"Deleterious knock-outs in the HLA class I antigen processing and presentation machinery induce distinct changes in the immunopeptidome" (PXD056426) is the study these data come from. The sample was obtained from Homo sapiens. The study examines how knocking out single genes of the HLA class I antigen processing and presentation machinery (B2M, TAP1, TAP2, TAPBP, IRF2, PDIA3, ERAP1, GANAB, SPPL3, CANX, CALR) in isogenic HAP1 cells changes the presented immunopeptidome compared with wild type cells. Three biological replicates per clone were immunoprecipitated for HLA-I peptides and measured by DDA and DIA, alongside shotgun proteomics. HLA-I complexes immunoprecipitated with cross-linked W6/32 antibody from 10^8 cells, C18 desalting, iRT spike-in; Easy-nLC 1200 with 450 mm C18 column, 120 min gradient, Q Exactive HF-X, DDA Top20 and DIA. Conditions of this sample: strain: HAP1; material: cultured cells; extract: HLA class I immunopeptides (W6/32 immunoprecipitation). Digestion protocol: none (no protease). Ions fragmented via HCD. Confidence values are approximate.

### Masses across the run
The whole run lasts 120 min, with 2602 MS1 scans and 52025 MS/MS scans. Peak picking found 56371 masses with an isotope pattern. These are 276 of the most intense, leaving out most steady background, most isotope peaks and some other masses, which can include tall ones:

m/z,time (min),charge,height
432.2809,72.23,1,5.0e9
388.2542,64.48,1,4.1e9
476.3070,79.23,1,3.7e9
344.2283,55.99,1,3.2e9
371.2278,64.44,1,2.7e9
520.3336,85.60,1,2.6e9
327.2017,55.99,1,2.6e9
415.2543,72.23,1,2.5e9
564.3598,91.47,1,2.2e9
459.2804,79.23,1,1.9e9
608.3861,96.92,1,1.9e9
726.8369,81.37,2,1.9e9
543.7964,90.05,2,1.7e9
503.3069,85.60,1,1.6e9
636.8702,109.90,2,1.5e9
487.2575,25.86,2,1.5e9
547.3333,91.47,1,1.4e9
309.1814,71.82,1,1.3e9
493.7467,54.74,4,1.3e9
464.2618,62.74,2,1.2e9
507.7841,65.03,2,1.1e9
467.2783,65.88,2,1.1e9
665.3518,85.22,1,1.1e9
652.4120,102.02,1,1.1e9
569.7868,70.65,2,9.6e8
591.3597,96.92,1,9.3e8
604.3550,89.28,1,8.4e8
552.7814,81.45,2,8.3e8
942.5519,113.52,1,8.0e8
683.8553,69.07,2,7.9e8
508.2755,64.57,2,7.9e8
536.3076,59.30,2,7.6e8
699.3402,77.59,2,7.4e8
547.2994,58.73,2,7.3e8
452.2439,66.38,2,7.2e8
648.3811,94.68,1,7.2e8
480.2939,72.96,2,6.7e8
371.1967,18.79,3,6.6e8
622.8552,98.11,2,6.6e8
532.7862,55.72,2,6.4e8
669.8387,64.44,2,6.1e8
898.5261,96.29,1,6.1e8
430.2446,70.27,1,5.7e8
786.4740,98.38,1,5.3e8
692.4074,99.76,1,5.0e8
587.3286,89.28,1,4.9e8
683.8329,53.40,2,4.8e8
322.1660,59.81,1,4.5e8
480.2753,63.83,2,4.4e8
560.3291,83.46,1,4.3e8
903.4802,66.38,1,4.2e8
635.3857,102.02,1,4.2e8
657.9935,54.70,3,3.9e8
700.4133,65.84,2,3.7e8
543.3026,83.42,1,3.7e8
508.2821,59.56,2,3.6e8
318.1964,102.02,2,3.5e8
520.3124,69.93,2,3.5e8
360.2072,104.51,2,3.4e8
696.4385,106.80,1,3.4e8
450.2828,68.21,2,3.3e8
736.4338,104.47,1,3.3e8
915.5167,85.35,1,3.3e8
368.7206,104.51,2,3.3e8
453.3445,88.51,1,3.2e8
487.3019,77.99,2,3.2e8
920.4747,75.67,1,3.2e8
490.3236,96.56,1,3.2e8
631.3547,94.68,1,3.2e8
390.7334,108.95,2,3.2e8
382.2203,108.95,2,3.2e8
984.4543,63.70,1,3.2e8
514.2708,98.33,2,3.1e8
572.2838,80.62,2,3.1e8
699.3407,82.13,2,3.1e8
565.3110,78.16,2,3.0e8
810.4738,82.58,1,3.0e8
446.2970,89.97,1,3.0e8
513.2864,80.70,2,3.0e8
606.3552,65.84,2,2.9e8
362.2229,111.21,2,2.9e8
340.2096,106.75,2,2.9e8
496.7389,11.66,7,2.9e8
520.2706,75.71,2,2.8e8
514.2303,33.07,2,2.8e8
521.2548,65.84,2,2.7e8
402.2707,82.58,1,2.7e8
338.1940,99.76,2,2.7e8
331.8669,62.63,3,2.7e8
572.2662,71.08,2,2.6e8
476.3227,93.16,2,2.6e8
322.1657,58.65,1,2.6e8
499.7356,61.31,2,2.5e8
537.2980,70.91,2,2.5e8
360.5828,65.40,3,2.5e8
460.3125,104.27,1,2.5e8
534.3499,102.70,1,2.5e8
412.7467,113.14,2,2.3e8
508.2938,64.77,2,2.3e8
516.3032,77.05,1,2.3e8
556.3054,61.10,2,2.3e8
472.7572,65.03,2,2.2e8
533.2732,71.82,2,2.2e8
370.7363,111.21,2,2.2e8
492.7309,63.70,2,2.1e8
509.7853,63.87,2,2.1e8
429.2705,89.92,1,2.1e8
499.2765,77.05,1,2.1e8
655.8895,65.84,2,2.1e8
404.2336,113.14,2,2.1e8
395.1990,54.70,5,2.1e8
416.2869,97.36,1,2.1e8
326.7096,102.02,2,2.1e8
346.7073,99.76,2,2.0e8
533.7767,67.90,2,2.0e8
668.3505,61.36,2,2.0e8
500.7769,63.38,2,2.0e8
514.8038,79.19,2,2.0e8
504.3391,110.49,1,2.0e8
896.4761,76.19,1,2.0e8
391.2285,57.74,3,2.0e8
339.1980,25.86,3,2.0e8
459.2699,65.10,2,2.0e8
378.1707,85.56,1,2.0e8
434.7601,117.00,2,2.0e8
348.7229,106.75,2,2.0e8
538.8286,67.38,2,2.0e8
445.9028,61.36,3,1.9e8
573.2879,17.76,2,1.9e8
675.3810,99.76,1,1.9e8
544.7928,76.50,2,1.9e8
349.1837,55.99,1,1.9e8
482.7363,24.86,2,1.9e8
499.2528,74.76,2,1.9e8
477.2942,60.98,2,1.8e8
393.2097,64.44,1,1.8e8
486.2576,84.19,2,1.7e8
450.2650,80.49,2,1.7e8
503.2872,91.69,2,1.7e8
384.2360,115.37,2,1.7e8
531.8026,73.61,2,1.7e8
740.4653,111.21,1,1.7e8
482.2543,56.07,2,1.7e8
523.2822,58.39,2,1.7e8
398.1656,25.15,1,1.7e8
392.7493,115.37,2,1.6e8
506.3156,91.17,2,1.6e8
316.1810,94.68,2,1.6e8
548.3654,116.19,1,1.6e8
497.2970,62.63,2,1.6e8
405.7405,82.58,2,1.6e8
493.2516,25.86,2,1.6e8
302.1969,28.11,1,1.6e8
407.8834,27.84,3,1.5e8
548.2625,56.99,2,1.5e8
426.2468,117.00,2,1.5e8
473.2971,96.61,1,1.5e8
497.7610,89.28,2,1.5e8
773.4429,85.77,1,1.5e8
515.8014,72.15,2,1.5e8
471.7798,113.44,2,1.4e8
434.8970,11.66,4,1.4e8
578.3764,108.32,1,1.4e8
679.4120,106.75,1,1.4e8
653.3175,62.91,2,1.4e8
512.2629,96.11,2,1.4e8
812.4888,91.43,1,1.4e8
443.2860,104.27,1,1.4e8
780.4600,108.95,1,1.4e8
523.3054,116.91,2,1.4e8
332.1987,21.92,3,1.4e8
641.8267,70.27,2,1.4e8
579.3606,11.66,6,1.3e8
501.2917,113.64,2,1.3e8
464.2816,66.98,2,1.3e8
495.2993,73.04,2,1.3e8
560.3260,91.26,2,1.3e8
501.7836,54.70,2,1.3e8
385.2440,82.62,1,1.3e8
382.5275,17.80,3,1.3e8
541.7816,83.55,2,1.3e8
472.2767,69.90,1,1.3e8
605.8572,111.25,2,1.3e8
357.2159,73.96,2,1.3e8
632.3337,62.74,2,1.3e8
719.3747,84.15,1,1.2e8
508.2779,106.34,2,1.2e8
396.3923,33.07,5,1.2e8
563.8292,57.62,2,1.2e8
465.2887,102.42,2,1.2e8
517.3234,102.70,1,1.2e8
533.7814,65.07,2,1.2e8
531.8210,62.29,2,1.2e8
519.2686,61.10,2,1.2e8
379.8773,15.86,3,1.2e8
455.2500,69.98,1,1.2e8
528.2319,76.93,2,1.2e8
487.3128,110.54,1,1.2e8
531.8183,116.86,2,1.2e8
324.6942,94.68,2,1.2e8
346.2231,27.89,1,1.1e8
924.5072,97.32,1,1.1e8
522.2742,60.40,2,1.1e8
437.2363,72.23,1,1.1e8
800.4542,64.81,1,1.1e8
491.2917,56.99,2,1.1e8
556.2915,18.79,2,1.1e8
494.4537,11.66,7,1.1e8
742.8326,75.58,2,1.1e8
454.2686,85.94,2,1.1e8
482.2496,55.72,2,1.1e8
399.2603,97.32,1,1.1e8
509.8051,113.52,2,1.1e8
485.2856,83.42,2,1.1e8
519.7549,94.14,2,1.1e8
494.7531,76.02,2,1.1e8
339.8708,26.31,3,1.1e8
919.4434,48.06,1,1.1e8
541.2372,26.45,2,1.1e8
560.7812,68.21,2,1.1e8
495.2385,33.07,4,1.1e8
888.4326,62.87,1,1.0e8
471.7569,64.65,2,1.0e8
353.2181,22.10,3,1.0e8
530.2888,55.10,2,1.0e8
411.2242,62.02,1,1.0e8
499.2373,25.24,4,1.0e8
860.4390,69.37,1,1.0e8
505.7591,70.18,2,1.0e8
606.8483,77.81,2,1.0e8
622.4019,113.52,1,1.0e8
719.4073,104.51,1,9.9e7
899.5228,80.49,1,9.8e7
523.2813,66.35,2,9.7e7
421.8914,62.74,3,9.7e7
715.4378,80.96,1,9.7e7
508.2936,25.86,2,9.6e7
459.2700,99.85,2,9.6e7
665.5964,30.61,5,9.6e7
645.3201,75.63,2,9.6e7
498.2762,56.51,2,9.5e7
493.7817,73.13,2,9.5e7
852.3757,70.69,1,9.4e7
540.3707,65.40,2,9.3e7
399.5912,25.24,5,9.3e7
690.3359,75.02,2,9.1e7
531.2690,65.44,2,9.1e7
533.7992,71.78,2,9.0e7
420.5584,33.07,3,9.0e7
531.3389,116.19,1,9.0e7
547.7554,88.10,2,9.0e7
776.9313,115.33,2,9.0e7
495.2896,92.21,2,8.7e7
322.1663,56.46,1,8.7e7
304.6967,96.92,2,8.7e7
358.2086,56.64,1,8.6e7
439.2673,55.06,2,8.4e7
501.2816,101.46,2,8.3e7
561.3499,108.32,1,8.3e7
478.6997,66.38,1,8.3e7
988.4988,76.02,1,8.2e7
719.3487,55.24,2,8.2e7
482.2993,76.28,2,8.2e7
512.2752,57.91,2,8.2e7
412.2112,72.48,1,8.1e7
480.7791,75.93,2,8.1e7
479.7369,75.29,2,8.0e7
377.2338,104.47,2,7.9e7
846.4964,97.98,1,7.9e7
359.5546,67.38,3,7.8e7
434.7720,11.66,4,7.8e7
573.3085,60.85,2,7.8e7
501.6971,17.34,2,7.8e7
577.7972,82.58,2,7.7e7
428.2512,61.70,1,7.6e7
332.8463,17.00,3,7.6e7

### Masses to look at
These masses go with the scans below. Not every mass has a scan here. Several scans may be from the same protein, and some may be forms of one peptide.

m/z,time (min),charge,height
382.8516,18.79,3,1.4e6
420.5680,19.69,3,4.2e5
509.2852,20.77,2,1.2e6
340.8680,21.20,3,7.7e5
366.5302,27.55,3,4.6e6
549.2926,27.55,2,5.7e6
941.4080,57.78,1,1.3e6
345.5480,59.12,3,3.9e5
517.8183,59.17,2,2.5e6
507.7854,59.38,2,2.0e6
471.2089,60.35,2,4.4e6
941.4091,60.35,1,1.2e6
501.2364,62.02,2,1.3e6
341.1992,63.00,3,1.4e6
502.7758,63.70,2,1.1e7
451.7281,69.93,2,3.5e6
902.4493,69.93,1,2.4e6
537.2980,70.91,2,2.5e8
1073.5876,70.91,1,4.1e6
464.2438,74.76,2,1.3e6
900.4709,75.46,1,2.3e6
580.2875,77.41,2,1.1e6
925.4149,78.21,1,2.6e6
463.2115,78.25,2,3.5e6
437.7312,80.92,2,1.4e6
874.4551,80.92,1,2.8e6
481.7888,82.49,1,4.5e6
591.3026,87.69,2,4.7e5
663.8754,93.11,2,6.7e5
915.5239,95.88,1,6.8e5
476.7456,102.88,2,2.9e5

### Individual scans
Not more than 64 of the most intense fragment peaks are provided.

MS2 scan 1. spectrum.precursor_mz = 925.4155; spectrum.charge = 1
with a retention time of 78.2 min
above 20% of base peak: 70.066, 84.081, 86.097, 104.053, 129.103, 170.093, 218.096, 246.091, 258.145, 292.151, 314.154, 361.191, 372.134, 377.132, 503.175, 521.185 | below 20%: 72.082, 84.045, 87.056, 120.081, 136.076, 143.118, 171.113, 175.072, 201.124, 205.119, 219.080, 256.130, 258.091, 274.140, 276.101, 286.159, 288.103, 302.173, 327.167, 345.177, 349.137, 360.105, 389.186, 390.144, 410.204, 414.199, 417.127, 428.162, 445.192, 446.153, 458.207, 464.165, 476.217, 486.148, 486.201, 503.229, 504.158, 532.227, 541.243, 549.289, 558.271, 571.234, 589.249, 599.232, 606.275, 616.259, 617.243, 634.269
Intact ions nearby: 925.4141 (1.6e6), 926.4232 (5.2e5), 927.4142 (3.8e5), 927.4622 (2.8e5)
Match: NMMSGISSV
Match probability: 99%
Protein: Casein kinase II subunit alpha (CSNK2A1, P68400)
Explained peaks:
- imm(V), 72.082
- imm(L/I), 86.097
- a1, 87.056
- imm(M), 104.053
- GI-CO internal, 143.118
- GI internal, 171.113
- SS internal, 175.072
- IS internal, 201.124
- y2, 205.119
- a2, 218.096
- MS internal, 219.080
- b2, 246.091
- MSG-H2O internal, 258.091
- SGI internal, 258.145
- y3-H2O, 274.140
- MSG internal, 276.101
- y3, 292.151
- SGIS internal, 345.177
- a3, 349.137
- b3, 377.132
- MSGI internal, 389.186
- b4-H2O, 446.153
- b4, 464.165
- b5-H2O, 503.175
- b5-NH3, 504.158
- b5, 521.185
- y6, 549.289
- a6, 606.275
- b6-H2O, 616.259
- b6-NH3, 617.243
- b6, 634.269

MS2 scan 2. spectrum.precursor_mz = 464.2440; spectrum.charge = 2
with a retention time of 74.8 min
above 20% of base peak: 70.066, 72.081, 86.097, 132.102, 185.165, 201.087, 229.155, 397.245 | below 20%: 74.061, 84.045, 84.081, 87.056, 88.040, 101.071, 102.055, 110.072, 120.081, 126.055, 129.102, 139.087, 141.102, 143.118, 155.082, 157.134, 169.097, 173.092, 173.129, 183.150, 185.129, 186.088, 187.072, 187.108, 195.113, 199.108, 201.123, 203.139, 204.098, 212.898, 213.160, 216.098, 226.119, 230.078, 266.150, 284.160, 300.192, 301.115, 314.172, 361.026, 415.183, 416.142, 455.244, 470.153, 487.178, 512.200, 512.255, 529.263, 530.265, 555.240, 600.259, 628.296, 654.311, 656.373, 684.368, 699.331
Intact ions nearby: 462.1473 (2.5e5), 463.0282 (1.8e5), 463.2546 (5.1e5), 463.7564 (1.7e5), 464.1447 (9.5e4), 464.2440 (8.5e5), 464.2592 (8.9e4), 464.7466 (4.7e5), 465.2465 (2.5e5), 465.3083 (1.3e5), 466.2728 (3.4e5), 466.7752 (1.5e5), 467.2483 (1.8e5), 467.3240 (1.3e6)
Match: VLGEDNAPL
Match probability: 50%
Other contenders: VSQSEPAPL (45%)
The fragments do not clearly separate these candidates.
Protein: KiSS-1 receptor (KISS1R, Q969F8), if the peptide is right
Explained peaks (top candidate):
- imm(P), 70.066
- imm(V), 72.081
- imm(E-H2O), 84.045
- imm(L/I), 86.097
- imm(N), 87.056
- imm(D), 88.040
- imm(E), 102.055
- y1, 132.102
- AP-CO internal, 141.102
- AP internal, 169.097
- a2, 185.165
- NA internal, 186.088
- GE internal, 187.072
- b2, 213.160
- y2, 229.155
- DN internal, 230.078
- y3, 300.192
- DNA internal, 301.115
- LGED internal, 415.183
- GEDN internal, 416.142
- y5, 529.263
- b6, 628.296
- b7, 699.331

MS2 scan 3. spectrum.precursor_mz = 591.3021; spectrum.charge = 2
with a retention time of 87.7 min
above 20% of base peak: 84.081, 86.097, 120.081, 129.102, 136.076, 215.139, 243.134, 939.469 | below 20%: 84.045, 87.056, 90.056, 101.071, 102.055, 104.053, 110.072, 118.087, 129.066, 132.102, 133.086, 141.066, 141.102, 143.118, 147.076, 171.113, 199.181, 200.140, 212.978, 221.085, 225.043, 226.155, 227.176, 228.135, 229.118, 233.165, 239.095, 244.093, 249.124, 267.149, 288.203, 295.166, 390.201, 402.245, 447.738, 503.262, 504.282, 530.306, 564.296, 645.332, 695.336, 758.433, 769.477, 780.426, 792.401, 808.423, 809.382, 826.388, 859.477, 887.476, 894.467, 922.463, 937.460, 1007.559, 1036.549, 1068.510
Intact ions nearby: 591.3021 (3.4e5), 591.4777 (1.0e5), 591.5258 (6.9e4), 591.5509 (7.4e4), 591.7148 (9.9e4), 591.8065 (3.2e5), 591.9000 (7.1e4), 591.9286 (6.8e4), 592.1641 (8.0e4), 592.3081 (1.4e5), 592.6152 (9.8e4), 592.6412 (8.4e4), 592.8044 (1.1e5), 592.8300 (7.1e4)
Match: IEFFDQNRL
Match probability: 99%
Protein: Polycomb complex protein BMI-1 (BMI1, P35226)
Explained peaks:
- imm(E-H2O), 84.045
- imm(L/I), 86.097
- imm(N), 87.056
- imm(Q), 101.071
- imm(E), 102.055
- imm(F), 120.081
- y1, 132.102
- a2, 215.139
- b2, 243.134
- DQ internal, 244.093
- y2, 288.203
- b3, 390.201
- y3, 402.245
- y4, 530.306
- y5, 645.332
- y6, 792.401
- y7, 939.469
- y8, 1068.510

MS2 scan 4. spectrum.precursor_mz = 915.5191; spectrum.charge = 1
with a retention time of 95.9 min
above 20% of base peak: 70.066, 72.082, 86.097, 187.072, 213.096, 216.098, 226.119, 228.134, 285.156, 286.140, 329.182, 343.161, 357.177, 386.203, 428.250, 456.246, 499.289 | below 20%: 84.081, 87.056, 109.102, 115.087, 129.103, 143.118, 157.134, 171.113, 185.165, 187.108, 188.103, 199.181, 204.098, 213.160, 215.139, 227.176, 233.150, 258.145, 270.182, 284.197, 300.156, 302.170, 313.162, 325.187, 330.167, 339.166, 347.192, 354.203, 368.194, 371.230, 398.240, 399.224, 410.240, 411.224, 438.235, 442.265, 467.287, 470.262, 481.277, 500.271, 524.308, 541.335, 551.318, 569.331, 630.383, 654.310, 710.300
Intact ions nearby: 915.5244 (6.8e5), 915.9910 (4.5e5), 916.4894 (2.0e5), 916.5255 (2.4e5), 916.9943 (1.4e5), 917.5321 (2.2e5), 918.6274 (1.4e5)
Match: GEVIGINTL
Match probability: 98%
Protein: Serine protease HTRA3 (HTRA3, P83110) (or a close relative)
Explained peaks:
- imm(V), 72.082
- imm(L/I), 86.097
- imm(N), 87.056
- b2, 187.072
- y2-H2O, 215.139
- y2, 233.150
- a3, 258.145
- VIG internal, 270.182
- IGI internal, 284.197
- GIN internal, 285.156
- b3, 286.140
- y3-H2O, 329.182
- y3, 347.192
- a4, 371.230
- GINT internal, 386.203
- IGIN internal, 398.240
- b4, 399.224
- a5, 428.250
- b5-H2O, 438.235
- y4-H2O, 442.265
- b5, 456.246
- y5-H2O, 499.289
- y5-NH3, 500.271
- a6, 541.335
- b6-H2O, 551.318
- b6, 569.331
- y6, 630.383

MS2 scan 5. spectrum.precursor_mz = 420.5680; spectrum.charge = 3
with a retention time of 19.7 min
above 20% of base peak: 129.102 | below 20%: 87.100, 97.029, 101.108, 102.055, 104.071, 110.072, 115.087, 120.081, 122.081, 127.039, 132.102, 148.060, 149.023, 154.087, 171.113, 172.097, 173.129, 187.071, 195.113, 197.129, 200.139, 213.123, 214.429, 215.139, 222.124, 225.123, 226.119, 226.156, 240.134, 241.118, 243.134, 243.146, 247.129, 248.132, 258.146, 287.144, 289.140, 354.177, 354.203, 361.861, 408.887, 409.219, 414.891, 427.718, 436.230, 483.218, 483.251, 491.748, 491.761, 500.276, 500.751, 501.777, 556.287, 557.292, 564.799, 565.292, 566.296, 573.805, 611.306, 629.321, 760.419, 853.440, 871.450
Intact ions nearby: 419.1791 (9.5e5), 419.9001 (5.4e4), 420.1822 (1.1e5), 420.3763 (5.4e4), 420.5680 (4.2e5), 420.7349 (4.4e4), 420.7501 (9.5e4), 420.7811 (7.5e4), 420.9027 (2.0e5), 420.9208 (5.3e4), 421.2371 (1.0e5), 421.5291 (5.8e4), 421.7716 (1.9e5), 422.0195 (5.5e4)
Match: KELEKENKEL
Match probability: 99%
Protein: Girdin (CCDC88A, Q3V6T2)
Explained peaks:
- a1, 101.108
- imm(E), 102.055
- y1, 132.102
- b2-H2O, 240.134
- b2-NH3, 241.118
- y2-H2O, 243.134
- b2, 258.146
- b3-NH3, 354.203
- precursor-NH3(3+), 414.891
- b7-NH3(2+), 427.718
- b7(2+), 436.230
- b4-NH3, 483.251
- b8-NH3(2+), 491.761
- b4, 500.276
- y8(2+), 501.777
- b9-NH3(2+), 556.287
- y9-H2O(2+), 557.292
- b9(2+), 564.799
- y9(2+), 566.296
- y6, 760.419
- b7-H2O, 853.440
- b7, 871.450

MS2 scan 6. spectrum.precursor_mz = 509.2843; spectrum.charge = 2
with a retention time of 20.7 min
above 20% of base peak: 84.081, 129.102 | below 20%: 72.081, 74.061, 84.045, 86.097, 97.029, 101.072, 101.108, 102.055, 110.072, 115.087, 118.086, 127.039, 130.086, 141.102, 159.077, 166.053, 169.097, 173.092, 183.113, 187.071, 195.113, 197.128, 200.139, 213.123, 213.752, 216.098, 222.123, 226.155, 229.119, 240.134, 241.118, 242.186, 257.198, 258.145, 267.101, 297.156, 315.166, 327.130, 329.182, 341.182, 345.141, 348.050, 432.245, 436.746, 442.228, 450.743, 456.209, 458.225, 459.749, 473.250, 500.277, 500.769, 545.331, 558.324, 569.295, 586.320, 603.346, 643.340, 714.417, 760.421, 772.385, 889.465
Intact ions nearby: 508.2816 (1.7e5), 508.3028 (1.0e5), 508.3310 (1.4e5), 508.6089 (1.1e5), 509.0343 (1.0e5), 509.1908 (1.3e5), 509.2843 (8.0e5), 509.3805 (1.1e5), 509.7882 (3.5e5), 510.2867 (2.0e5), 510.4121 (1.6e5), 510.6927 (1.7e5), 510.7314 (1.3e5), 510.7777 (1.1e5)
Match: KESQIKGEV
Match probability: 99%
Protein: Thymus-specific serine protease (PRSS16, Q9NQE7)
Explained peaks:
- imm(V), 72.081
- imm(E-H2O), 84.045
- imm(K-NH3), 84.081
- imm(L/I), 86.097
- imm(Q), 101.072
- a1, 101.108
- imm(E), 102.055
- y1, 118.086
- y2-H2O, 229.119
- b2-H2O, 240.134
- b2-NH3, 241.118
- b2, 258.145
- KGE-H2O internal, 297.156
- KGE internal, 315.166
- ESQ-H2O internal, 327.130
- SQI internal, 329.182
- ESQ internal, 345.141
- y4, 432.245
- b8-NH3(2+), 442.228
- b8(2+), 450.743
- b4-NH3, 456.209
- ESQI internal, 458.225
- precursor-H2O(2+), 500.277
- precursor-NH3(2+), 500.769
- y5, 545.331
- a5, 558.324
- b5-NH3, 569.295
- b5, 586.320
- b6, 714.417
- y7, 760.421
- y8, 889.465

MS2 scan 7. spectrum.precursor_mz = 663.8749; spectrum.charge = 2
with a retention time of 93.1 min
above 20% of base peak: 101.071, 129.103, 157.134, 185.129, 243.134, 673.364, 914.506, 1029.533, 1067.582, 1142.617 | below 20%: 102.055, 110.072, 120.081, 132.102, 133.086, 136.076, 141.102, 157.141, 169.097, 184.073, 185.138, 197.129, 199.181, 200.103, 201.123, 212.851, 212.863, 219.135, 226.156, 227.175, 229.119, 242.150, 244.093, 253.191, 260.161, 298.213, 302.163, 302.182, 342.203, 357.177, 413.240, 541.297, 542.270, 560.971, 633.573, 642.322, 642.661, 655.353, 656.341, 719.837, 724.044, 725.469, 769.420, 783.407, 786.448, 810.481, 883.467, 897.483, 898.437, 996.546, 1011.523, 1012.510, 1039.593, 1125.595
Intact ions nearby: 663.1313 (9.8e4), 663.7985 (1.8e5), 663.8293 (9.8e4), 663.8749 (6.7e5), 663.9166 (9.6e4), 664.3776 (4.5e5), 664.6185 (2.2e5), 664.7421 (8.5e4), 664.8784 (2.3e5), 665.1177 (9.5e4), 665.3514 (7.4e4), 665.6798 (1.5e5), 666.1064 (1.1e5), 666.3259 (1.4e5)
Match: ALLDQIREGAQL
Match probability: 99%
Protein: Actin nucleation-promoting factor WASL (WASL, O00401)
Explained peaks:
- imm(Q), 101.071
- imm(E), 102.055
- y1, 132.102
- a2, 157.134
- b2, 185.129
- LL-CO internal, 199.181
- AQ internal, 200.103
- LD-CO internal, 201.123
- LL internal, 227.175
- LD internal, 229.119
- y2-H2O, 242.150
- y2-NH3, 243.134
- DQ internal, 244.093
- y2, 260.161
- b3, 298.213
- LLD internal, 342.203
- LDQ internal, 357.177
- b4, 413.240
- b5, 541.297
- y6-NH3, 656.341
- y6, 673.364
- y7-NH3, 769.420
- y7, 786.448
- b7, 810.481
- y8-NH3, 897.483
- y8, 914.506
- b9, 996.546
- y9-H2O, 1011.523
- y9-NH3, 1012.510
- y9, 1029.533
- a10, 1039.593
- b10, 1067.582
- y10-NH3, 1125.595
- y10, 1142.617

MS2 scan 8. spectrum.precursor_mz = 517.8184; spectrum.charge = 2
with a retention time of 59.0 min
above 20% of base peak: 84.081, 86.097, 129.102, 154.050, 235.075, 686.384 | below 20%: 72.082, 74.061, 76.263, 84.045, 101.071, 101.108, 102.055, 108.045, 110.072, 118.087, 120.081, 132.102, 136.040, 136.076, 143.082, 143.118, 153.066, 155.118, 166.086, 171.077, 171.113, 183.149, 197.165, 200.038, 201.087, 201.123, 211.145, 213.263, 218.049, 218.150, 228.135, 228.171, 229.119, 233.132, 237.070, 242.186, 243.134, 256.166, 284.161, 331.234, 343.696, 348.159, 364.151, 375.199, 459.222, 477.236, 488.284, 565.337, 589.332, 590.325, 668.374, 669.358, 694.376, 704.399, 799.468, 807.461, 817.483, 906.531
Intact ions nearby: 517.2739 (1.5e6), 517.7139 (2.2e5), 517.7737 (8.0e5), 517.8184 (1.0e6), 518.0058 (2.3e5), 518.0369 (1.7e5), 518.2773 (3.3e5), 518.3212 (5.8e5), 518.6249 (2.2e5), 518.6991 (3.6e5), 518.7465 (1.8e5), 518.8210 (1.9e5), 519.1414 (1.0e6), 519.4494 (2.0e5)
Match: KVIESFIKA
Match probability: 99%
Protein: Retinoblastoma-associated protein (RB1, P06400)
Explained peaks:
- imm(V), 72.082
- imm(E-H2O), 84.045
- imm(K-NH3), 84.081
- imm(L/I), 86.097
- a1, 101.108
- imm(E), 102.055
- imm(F), 120.081
- y2-NH3, 201.123
- b2-NH3, 211.145
- y2, 218.150
- b2, 228.171
- y3, 331.234
- b6-H2O(2+), 343.696
- ESF internal, 364.151
- IESF internal, 477.236
- y5, 565.337
- b6-H2O, 686.384
- y6, 694.376
- b6, 704.399
- b7-H2O, 799.468
- y7, 807.461
- b7, 817.483
- y8, 906.531

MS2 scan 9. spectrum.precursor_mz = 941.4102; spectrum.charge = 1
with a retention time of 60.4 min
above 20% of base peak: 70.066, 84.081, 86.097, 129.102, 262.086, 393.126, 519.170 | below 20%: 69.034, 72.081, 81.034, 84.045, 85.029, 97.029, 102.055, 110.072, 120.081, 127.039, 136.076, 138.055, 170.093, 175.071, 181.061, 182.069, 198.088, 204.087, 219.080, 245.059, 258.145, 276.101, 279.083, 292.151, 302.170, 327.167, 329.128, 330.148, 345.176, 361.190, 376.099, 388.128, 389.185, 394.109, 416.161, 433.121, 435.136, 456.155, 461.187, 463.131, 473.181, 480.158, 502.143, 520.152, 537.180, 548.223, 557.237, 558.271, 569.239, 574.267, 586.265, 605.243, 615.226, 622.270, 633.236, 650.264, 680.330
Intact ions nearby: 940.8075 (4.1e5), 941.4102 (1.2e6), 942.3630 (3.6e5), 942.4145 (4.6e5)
Compared with scan 1, this peptide measures about 15.99 Da heavier. Shared peaks include scan 1's y3. Shifted by that mass: that scan's b2 to 262.086, b3 to 393.126, b4 to 480.158, b5 to 537.180, b6 to 650.264.
Match: NM[Oxidation]MSGISSV
Match probability: 99%
Protein: Casein kinase II subunit alpha (CSNK2A1, P68400)
Explained peaks:
- imm(V), 72.081
- imm(L/I), 86.097
- SS internal, 175.071
- b2-CH4SO, 198.088
- MS internal, 219.080
- SGI internal, 258.145
- b2, 262.086
- MSG internal, 276.101
- M[Oxidation]M internal, 279.083
- y3, 292.151
- b3-CH4SO, 329.128
- SGIS internal, 345.176
- MSGI internal, 389.185
- b3, 393.126
- b4-CH4SO, 416.161
- b4-NH3, 463.131
- b5-CH4SO, 473.181
- b4, 480.158
- b5-H2O, 519.170
- b5-NH3, 520.152
- b5, 537.180
- b6-CH4SO, 586.265
- a6, 622.270
- b6-NH3, 633.236
- b6, 650.264
- y7, 680.330

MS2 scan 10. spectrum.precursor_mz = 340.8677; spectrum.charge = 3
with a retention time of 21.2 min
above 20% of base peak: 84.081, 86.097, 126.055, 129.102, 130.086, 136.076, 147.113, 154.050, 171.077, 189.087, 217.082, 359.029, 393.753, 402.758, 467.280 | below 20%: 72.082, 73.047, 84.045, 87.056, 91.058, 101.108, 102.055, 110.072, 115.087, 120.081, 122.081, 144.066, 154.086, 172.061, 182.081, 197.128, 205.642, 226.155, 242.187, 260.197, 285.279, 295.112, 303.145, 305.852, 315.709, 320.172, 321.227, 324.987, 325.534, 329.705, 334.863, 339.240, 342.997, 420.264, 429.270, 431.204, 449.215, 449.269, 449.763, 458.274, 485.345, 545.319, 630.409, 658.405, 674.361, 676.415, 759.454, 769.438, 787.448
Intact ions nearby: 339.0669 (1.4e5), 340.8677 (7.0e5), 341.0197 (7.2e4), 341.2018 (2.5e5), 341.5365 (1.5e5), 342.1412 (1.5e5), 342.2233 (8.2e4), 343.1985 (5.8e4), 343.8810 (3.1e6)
Match: SEYRPKIK
Match probability: 99%
Protein: High mobility group protein B1 (HMGB1, P09429) (or a close relative)
Explained peaks:
- imm(E-H2O), 84.045
- imm(K-NH3), 84.081
- imm(L/I), 86.097
- imm(K), 101.108
- imm(E), 102.055
- y1-H2O, 129.102
- y1-NH3, 130.086
- imm(Y), 136.076
- y1, 147.113
- a2, 189.087
- b2, 217.082
- y2-H2O, 242.187
- y2, 260.197
- y5(2+), 321.227
- precursor-H2O(3+), 334.863
- PKI internal, 339.240
- y6(2+), 402.758
- EYR-H2O internal, 431.204
- EYR internal, 449.215
- y7-H2O(2+), 458.274
- y7(2+), 467.280
- y4, 485.345
- YRPK internal, 545.319

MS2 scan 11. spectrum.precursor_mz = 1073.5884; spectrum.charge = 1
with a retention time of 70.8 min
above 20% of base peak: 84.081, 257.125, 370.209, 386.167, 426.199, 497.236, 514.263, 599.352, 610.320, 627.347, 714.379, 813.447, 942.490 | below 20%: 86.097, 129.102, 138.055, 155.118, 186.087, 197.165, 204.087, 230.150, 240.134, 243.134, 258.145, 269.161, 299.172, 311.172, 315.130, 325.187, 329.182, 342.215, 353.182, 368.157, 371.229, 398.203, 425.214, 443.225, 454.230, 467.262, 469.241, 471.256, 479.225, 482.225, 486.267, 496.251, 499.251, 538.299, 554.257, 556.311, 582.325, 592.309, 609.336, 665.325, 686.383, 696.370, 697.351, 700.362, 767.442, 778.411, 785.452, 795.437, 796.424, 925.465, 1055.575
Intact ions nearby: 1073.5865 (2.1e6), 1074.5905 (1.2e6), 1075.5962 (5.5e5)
Match: KEANAISVEL
Match probability: 99%
Protein: Kinesin-like protein KIF1A (KIF1A, Q12756) (or a close relative)
Explained peaks:
- imm(K-NH3), 84.081
- imm(L/I), 86.097
- AN internal, 186.087
- a2, 230.150
- y2-H2O, 243.134
- ANA internal, 257.125
- b2, 258.145
- NAI internal, 299.172
- EAN internal, 315.130
- b3, 329.182
- ANAI internal, 370.209
- AISV internal, 371.229
- EANA internal, 386.167
- b4, 443.225
- a5, 486.267
- b5-H2O, 496.251
- b5-NH3, 497.236
- b5, 514.263
- a6, 599.352
- b6-H2O, 609.336
- b6-NH3, 610.320
- b6, 627.347
- a7, 686.383
- b7-H2O, 696.370
- b7-NH3, 697.351
- b7, 714.379
- a8, 785.452
- b8-H2O, 795.437
- b8-NH3, 796.424
- b8, 813.447
- b9-NH3, 925.465
- b9, 942.490
- precursor-H2O, 1055.575

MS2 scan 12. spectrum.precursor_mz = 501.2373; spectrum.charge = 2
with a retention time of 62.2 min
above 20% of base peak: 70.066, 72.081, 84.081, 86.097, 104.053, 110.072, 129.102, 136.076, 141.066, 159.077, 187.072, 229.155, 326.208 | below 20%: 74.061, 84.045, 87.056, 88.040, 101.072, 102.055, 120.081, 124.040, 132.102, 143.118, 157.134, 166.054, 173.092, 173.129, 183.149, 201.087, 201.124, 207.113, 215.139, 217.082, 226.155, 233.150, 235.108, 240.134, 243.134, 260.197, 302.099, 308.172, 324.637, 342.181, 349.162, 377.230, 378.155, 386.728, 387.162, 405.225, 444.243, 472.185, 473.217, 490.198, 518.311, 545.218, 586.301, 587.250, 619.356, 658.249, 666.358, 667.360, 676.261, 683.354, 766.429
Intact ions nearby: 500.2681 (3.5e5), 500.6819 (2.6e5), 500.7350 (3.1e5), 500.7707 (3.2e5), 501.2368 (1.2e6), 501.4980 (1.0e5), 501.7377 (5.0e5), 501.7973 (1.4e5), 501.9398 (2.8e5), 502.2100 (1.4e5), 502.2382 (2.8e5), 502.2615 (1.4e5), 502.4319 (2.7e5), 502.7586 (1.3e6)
Match: GEDDKMPPL
Match probability: 99%
Protein: Centrosome-associated protein 350 (CEP350, Q5VT06)
Explained peaks:
- imm(P), 70.066
- imm(E-H2O), 84.045
- imm(K-NH3), 84.081
- imm(L/I), 86.097
- imm(D), 88.040
- imm(E), 102.055
- imm(M), 104.053
- y1, 132.102
- a2, 159.077
- b2, 187.072
- y2, 229.155
- b3, 302.099
- y3, 326.208
- b7-H2O(2+), 378.155
- b7(2+), 387.162
- DDKM internal, 490.198
- b5, 545.218
- b6-H2O, 658.249
- b6, 676.261

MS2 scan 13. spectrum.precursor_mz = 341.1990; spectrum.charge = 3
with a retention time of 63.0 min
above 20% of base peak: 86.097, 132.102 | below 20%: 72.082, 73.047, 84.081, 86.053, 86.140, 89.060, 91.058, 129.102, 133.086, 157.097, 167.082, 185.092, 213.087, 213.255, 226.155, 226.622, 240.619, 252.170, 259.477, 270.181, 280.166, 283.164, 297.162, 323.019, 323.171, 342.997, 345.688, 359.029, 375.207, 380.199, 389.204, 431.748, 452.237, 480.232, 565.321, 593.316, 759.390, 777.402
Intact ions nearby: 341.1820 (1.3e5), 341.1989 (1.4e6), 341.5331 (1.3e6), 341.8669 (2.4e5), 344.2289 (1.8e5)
Match: REGHLPSIL
Match probability: 80%
Other contenders: REGHLPSLL (20%)
The sequence fits with Ile and with Leu.
Protein: Large neutral amino acids transporter small subunit 1 (SLC7A5, Q01650) (or a close relative)
Explained peaks (top candidate):
- imm(L/I), 86.097
- y1, 132.102
- PS-CO internal, 157.097
- PS-H2O internal, 167.082
- PS internal, 185.092
- b4(2+), 240.619
- b5(2+), 297.162
- b6(2+), 345.688
- b7-H2O(2+), 380.199
- b7(2+), 389.204
- a4, 452.237
- b4, 480.232
- a5, 565.321
- b5, 593.316
- b7-H2O, 759.390
- b7, 777.402

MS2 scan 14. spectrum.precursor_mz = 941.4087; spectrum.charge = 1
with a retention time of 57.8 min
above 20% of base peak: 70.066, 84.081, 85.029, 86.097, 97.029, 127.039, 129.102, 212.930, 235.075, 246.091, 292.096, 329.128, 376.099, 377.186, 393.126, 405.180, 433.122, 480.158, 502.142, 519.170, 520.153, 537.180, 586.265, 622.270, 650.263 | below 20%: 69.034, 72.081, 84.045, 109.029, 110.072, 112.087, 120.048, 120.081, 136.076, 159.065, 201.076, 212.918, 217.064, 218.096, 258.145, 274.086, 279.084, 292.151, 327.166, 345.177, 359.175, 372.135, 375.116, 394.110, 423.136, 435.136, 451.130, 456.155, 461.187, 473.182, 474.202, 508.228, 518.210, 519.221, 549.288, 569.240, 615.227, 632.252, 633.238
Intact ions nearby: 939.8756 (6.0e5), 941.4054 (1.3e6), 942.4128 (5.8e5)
The same precursor as scan 9, but 3 min earlier. A modification may sit on another residue here, which would move the fragments between the two sites. Recurring here: that scan's b3, b4, b5, b6 and y3.
Match: NMM[Oxidation]SGISSV
Match probability: 98%
Protein: Casein kinase II subunit alpha (CSNK2A1, P68400)
Explained peaks:
- imm(V), 72.081
- imm(L/I), 86.097
- a2, 218.096
- b2, 246.091
- SGI internal, 258.145
- M[Oxidation]SG-H2O internal, 274.086
- M[Oxidation]SG internal, 292.096
- y3, 292.151
- b3-CH4SO, 329.128
- SGIS internal, 345.177
- b3, 393.126
- M[Oxidation]SGI internal, 405.180
- MM[Oxidation]SG internal, 423.136
- b5-CH4SO, 473.182
- b4, 480.158
- b5-H2O, 519.170
- b5-NH3, 520.153
- b5, 537.180
- y6, 549.288
- b6-CH4SO, 586.265
- a6, 622.270
- b6-H2O, 632.252
- b6-NH3, 633.238
- b6, 650.263

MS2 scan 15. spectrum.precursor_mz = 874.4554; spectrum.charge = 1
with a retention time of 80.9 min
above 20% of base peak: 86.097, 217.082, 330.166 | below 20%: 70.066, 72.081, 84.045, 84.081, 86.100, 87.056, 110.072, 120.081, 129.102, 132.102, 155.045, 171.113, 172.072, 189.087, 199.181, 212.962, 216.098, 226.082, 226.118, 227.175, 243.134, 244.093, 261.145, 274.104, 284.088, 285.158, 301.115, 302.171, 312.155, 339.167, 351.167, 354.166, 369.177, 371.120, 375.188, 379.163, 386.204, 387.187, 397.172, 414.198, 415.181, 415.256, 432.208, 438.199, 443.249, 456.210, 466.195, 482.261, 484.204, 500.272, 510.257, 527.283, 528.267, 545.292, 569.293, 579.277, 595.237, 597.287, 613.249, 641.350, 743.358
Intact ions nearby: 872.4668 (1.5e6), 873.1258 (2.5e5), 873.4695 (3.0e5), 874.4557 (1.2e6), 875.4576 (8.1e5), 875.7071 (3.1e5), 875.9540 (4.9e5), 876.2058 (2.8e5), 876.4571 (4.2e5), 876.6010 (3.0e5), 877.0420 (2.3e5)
Match: SELIGNEL
Match probability: 99%
Protein: ATPase family AAA domain-containing protein 5 (ATAD5, Q96QE3)
Explained peaks:
- imm(E-H2O), 84.045
- imm(L/I), 86.097
- imm(N), 87.056
- y1, 132.102
- IG internal, 171.113
- GN internal, 172.072
- a2, 189.087
- LI-CO internal, 199.181
- NE-CO internal, 216.098
- b2, 217.082
- NE-H2O internal, 226.082
- LI internal, 227.175
- y2-H2O, 243.134
- NE internal, 244.093
- y2, 261.145
- IGN internal, 285.158
- GNE internal, 301.115
- a3, 302.171
- b3, 330.166
- y3, 375.188
- y4-H2O, 414.198
- y4-NH3, 415.181
- a4, 415.256
- y4, 432.208
- b4, 443.249
- b5-H2O, 482.261
- b5, 500.272
- y5-H2O, 527.283
- y5-NH3, 528.267
- y5, 545.292
- b6-NH3, 597.287
- y6-NH3, 641.350
- b7, 743.358

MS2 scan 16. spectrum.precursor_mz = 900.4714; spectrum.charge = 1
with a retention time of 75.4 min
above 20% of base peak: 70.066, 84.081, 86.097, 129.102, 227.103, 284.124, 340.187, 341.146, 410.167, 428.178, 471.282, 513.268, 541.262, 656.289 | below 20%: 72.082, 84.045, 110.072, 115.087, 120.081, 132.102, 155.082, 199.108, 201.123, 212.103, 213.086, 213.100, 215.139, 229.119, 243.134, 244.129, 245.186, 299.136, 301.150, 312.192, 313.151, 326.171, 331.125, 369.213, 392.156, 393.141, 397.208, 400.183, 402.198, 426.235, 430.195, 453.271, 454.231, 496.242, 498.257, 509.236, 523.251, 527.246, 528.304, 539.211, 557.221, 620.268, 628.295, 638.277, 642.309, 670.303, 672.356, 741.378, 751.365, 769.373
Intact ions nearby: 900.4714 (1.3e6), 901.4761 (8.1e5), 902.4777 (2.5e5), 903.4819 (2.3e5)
Match: VESGGPEIL
Match probability: 95%
Protein: HEAT repeat-containing protein 1 (HEATR1, Q9H583)
Explained peaks:
- imm(P), 70.066
- imm(V), 72.082
- imm(E-H2O), 84.045
- imm(L/I), 86.097
- y1, 132.102
- a2, 201.123
- GGP internal, 212.103
- b2, 229.119
- y2, 245.186
- GPE internal, 284.124
- SGGP internal, 299.136
- ESGG internal, 331.125
- PEI internal, 340.187
- GGPE internal, 341.146
- GPEI internal, 397.208
- a5, 402.198
- b5, 430.195
- y4-H2O, 453.271
- y4, 471.282
- b6-H2O, 509.236
- b6, 527.246
- y5, 528.304
- a7, 628.295
- b7-H2O, 638.277
- b7, 656.289
- y7, 672.356
- a8, 741.378
- b8-H2O, 751.365
- b8, 769.373

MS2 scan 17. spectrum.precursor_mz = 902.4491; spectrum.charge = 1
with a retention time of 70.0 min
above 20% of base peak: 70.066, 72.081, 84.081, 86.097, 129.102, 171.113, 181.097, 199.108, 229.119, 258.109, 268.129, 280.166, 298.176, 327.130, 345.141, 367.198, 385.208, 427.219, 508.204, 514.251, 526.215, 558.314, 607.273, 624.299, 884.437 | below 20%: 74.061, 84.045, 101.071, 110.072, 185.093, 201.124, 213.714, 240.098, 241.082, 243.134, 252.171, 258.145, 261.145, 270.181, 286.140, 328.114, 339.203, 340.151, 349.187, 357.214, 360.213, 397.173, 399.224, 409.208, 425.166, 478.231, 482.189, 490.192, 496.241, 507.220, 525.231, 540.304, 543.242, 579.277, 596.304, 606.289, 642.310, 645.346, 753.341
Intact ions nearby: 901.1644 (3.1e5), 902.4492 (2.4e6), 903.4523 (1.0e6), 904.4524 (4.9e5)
Match: QESPTVEL
Match probability: 99%
Protein: Centrosomal protein of 57 kDa (CEP57, Q86XR8)
Explained peaks:
- imm(P), 70.066
- imm(V), 72.081
- imm(T), 74.061
- imm(E-H2O), 84.045
- imm(L/I), 86.097
- a1, 101.071
- y2-H2O, 243.134
- b2, 258.109
- y2, 261.145
- SPT-H2O internal, 268.129
- PTV-H2O internal, 280.166
- SPT internal, 286.140
- PTV internal, 298.176
- b3, 345.141
- y3, 360.213
- SPTV internal, 385.208
- b4-NH3, 425.166
- PTVE internal, 427.219
- b5-H2O, 525.231
- b5-NH3, 526.215
- y5-H2O, 540.304
- b5, 543.242
- y5, 558.314
- b6-H2O, 624.299
- b6, 642.310
- y6, 645.346
- b7-H2O, 753.341
- precursor-H2O, 884.437

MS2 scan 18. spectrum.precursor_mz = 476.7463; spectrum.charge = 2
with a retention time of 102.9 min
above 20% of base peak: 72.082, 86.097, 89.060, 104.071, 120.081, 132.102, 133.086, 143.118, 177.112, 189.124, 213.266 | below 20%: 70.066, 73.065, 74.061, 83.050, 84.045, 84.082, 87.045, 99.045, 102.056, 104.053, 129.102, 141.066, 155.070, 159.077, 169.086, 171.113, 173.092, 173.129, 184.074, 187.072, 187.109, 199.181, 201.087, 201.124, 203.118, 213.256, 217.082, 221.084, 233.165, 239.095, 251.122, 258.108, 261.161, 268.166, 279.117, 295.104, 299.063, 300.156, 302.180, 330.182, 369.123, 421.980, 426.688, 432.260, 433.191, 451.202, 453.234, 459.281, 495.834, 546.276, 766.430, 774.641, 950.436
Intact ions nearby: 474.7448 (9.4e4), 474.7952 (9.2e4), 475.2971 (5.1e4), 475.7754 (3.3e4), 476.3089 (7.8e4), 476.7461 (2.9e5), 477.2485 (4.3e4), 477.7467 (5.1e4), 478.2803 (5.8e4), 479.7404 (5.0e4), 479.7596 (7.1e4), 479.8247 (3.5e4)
Match: unidentified

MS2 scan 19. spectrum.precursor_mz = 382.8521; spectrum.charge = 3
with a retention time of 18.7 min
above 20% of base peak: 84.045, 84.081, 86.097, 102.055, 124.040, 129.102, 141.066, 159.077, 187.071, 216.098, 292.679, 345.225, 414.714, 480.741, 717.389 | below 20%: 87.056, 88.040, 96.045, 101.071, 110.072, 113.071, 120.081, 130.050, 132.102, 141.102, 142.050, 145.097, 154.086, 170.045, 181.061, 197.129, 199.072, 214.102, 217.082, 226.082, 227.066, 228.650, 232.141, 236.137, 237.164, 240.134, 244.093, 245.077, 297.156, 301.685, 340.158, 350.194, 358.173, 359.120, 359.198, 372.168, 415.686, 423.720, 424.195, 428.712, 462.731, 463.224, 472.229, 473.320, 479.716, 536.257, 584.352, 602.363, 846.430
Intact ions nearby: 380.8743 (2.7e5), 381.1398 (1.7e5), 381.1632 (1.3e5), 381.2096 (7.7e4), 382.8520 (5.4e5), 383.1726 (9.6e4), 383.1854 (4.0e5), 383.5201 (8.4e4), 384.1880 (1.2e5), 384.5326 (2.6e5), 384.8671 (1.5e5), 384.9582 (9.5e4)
Match: GENEDEKGRL
Match probability: 99%
Protein: TELO2-interacting protein 2 (TTI2, Q6NXR4)
Explained peaks:
- imm(E-H2O), 84.045
- imm(K-NH3), 84.081
- imm(L/I), 86.097
- imm(N), 87.056
- imm(D), 88.040
- imm(E), 102.055
- y1, 132.102
- a2, 159.077
- b2, 187.071
- EN-CO internal, 216.098
- ED-CO internal, 217.082
- EN-H2O internal, 226.082
- ED-H2O internal, 227.066
- y4-NH3(2+), 228.650
- y4(2+), 237.164
- EN internal, 244.093
- ED internal, 245.077
- y5-H2O(2+), 292.679
- y5(2+), 301.685
- y3, 345.225
- y6-H2O(2+), 350.194
- NED internal, 359.120
- y6(2+), 359.198
- y7-H2O(2+), 414.714
- y7(2+), 423.720
- y8-NH3(2+), 472.229
- y4, 473.320
- y8(2+), 480.741
- y9-H2O(2+), 536.257
- y5-H2O, 584.352
- y5, 602.363
- y6, 717.389
- y7, 846.430

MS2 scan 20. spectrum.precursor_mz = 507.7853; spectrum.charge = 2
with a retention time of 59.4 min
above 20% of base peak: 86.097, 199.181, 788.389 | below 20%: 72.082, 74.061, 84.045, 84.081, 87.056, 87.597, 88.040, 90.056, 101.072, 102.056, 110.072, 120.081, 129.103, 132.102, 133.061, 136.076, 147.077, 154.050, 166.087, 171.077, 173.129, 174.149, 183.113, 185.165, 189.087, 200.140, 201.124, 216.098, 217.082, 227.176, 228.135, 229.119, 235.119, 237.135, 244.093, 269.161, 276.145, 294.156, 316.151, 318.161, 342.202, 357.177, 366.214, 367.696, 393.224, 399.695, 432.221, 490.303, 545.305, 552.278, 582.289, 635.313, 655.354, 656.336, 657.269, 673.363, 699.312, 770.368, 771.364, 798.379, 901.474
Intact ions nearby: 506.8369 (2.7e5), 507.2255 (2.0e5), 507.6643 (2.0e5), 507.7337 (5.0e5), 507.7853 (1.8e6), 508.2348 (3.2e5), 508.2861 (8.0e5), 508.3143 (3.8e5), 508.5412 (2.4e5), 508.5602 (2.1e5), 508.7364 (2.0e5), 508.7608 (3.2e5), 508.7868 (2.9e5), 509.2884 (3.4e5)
Match: LLDQIREGA
Match probability: 99%
Protein: Actin nucleation-promoting factor WASL (WASL, O00401)
Explained peaks:
- imm(E-H2O), 84.045
- imm(L/I), 86.097
- imm(D), 88.040
- y1, 90.056
- imm(Q), 101.072
- imm(E), 102.056
- y2, 147.077
- a2, 199.181
- LD-CO internal, 201.124
- DQ-CO internal, 216.098
- b2, 227.176
- LD internal, 229.119
- DQ internal, 244.093
- b3, 342.202
- LDQ internal, 357.177
- y4, 432.221
- y5, 545.305
- y6-H2O, 655.354
- y6-NH3, 656.336
- y6, 673.363
- y7-NH3, 771.364
- y7, 788.389
- y8, 901.474
Another precursor seems to contribute: SEVM[Oxidation]GEPHL (2+, m/z 507.73): y1 132.102, b2 217.082, y2 269.161, b3 316.151, y3 366.214, y5 552.278, y6 699.312, y7 798.379

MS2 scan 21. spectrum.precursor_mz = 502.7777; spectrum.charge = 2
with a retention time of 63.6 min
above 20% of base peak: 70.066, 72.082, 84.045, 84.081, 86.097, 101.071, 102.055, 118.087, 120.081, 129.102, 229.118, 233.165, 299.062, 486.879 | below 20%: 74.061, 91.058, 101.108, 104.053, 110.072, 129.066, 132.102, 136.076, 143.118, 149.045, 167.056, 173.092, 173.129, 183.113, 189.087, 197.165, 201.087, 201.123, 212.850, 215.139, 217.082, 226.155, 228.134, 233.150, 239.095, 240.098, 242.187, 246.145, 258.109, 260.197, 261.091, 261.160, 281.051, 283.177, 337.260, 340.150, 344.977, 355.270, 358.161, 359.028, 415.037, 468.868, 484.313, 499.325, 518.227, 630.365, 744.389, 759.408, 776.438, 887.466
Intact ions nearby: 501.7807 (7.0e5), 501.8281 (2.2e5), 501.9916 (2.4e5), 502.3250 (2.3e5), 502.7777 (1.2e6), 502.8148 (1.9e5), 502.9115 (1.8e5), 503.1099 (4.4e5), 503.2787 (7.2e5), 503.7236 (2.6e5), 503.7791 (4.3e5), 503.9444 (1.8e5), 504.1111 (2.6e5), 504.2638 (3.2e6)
Match: KLLGSMEQV
Match probability: 99%
Protein: Integrator complex subunit 4 (INTS4, Q96HW7)
Explained peaks:
- imm(V), 72.082
- imm(E-H2O), 84.045
- imm(K-NH3), 84.081
- imm(L/I), 86.097
- imm(Q), 101.071
- a1, 101.108
- imm(E), 102.055
- imm(M), 104.053
- y1, 118.087
- y2-H2O, 228.134
- y2-NH3, 229.118
- b2, 242.187
- y2, 246.145
- b3-H2O, 337.260
- b3, 355.270
- y3-NH3, 358.161
- b5, 499.325
- b6, 630.365
- b7, 759.408
- b8, 887.466

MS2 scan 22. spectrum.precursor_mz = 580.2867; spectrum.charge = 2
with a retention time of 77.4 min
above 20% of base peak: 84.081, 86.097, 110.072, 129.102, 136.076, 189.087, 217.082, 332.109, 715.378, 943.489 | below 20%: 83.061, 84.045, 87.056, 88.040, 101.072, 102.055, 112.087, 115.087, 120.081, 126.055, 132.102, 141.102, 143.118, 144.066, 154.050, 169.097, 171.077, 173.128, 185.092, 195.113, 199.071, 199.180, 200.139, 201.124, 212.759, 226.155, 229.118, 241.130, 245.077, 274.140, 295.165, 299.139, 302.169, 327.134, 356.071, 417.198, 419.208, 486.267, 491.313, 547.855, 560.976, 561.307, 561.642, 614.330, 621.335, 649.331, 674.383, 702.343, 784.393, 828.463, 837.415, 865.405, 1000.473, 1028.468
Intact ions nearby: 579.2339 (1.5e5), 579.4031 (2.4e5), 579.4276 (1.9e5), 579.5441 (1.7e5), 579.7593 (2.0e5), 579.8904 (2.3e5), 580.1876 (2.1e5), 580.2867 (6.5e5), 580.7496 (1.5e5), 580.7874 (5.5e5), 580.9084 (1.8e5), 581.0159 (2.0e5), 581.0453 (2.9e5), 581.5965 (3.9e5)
Match: SEDITRYYL
Match probability: 99%
Protein: Band 4.1-like protein 3 (EPB41L3, Q9Y2J2)
Explained peaks:
- imm(E-H2O), 84.045
- imm(L/I), 86.097
- imm(D), 88.040
- imm(E), 102.055
- imm(R-NH3), 112.087
- y1, 132.102
- imm(Y), 136.076
- a2, 189.087
- b2-H2O, 199.071
- DI-CO internal, 201.124
- b2, 217.082
- DI internal, 229.118
- ED internal, 245.077
- y2, 295.165
- YY-CO internal, 299.139
- YY internal, 327.134
- b3, 332.109
- DITR internal, 486.267
- y4, 614.330
- b6, 702.343
- y5, 715.378
- y6, 828.463
- a7, 837.415
- b7, 865.405
- y7, 943.489
- a8, 1000.473
- b8, 1028.468

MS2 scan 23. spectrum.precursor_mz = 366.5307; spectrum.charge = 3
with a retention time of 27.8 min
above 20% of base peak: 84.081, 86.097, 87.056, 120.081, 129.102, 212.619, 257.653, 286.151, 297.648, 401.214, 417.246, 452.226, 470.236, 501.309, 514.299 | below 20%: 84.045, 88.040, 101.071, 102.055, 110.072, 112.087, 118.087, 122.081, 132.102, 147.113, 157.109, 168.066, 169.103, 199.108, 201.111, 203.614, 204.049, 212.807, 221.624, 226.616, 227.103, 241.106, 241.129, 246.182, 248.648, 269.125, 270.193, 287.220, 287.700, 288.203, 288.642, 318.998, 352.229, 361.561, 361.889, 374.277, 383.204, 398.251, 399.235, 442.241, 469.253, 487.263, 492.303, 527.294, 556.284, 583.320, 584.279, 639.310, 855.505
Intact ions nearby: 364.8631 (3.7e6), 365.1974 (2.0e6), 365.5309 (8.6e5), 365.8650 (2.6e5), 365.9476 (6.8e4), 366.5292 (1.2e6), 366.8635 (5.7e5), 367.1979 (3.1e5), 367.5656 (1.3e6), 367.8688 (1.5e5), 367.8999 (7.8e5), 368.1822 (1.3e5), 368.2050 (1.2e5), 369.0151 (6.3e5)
Match: REPSNPERL
Match probability: 99%
Protein: Eukaryotic translation initiation factor 4B (EIF4B, P23588)
Explained peaks:
- imm(E-H2O), 84.045
- imm(L/I), 86.097
- imm(N), 87.056
- imm(E), 102.055
- imm(R-NH3), 112.087
- y1, 132.102
- EP-CO internal, 199.108
- b4-H2O(2+), 226.616
- EP internal, 227.103
- y4-H2O(2+), 248.648
- y4(2+), 257.653
- b2-NH3, 269.125
- y2-H2O, 270.193
- b2, 286.151
- y2, 288.203
- b3, 383.204
- y3-H2O, 399.235
- y3, 417.246
- a4, 442.241
- b4-H2O, 452.226
- b4, 470.236
- y4, 514.299
- a5, 556.284
- b5, 584.279

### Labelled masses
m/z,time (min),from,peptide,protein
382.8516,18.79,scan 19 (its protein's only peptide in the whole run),GENEDEKGRL,TTI2 (rests on one peptide)
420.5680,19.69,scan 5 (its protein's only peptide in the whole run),KELEKENKEL,CCDC88A (rests on one peptide)
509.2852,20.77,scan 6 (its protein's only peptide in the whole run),KESQIKGEV,PRSS16 (rests on one peptide)
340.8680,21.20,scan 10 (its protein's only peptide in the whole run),SEYRPKIK,HMGB1 (or a close relative) (rests on one peptide)
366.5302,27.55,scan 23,REPSNPERL,EIF4B
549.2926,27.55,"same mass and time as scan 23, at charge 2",REPSNPERL,EIF4B
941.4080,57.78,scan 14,NMM[Oxidation]SGISSV,CSNK2A1
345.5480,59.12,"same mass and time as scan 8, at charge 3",KVIESFIKA,RB1
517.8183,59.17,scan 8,KVIESFIKA,RB1
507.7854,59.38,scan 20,LLDQIREGA,WASL
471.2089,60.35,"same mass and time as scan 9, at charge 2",NM[Oxidation]MSGISSV,CSNK2A1
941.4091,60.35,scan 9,NM[Oxidation]MSGISSV,CSNK2A1
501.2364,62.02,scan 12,GEDDKMPPL,CEP350
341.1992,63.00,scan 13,REGHLPSIL (I or L uncertain),SLC7A5 (or a close relative)
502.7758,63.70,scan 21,KLLGSMEQV,INTS4
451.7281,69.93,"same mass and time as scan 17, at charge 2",QESPTVEL,CEP57
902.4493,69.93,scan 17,QESPTVEL,CEP57
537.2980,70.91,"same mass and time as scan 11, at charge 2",KEANAISVEL,KIF1A (or a close relative)
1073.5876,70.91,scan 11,KEANAISVEL,KIF1A (or a close relative)
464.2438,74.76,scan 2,VLGEDNAPL (uncertain),"KISS1R, if the peptide is right"
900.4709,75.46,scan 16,VESGGPEIL,HEATR1
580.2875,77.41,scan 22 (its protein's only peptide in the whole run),SEDITRYYL,EPB41L3 (rests on one peptide)
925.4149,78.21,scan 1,NMMSGISSV,CSNK2A1
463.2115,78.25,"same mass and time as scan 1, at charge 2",NMMSGISSV,CSNK2A1
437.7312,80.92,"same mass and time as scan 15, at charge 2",SELIGNEL,ATAD5
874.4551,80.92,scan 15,SELIGNEL,ATAD5
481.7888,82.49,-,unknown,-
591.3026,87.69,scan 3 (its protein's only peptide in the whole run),IEFFDQNRL,BMI1 (rests on one peptide)
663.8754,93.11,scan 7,ALLDQIREGAQL,WASL
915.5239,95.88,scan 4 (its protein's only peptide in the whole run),GEVIGINTL,HTRA3 (or a close relative) (rests on one peptide)
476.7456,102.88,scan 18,unknown,-

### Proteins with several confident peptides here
- Scans 7 and 20: 2 peptides of Actin nucleation-promoting factor WASL (WASL, O00401). These scans cover residues 408-419 of its 505 residues.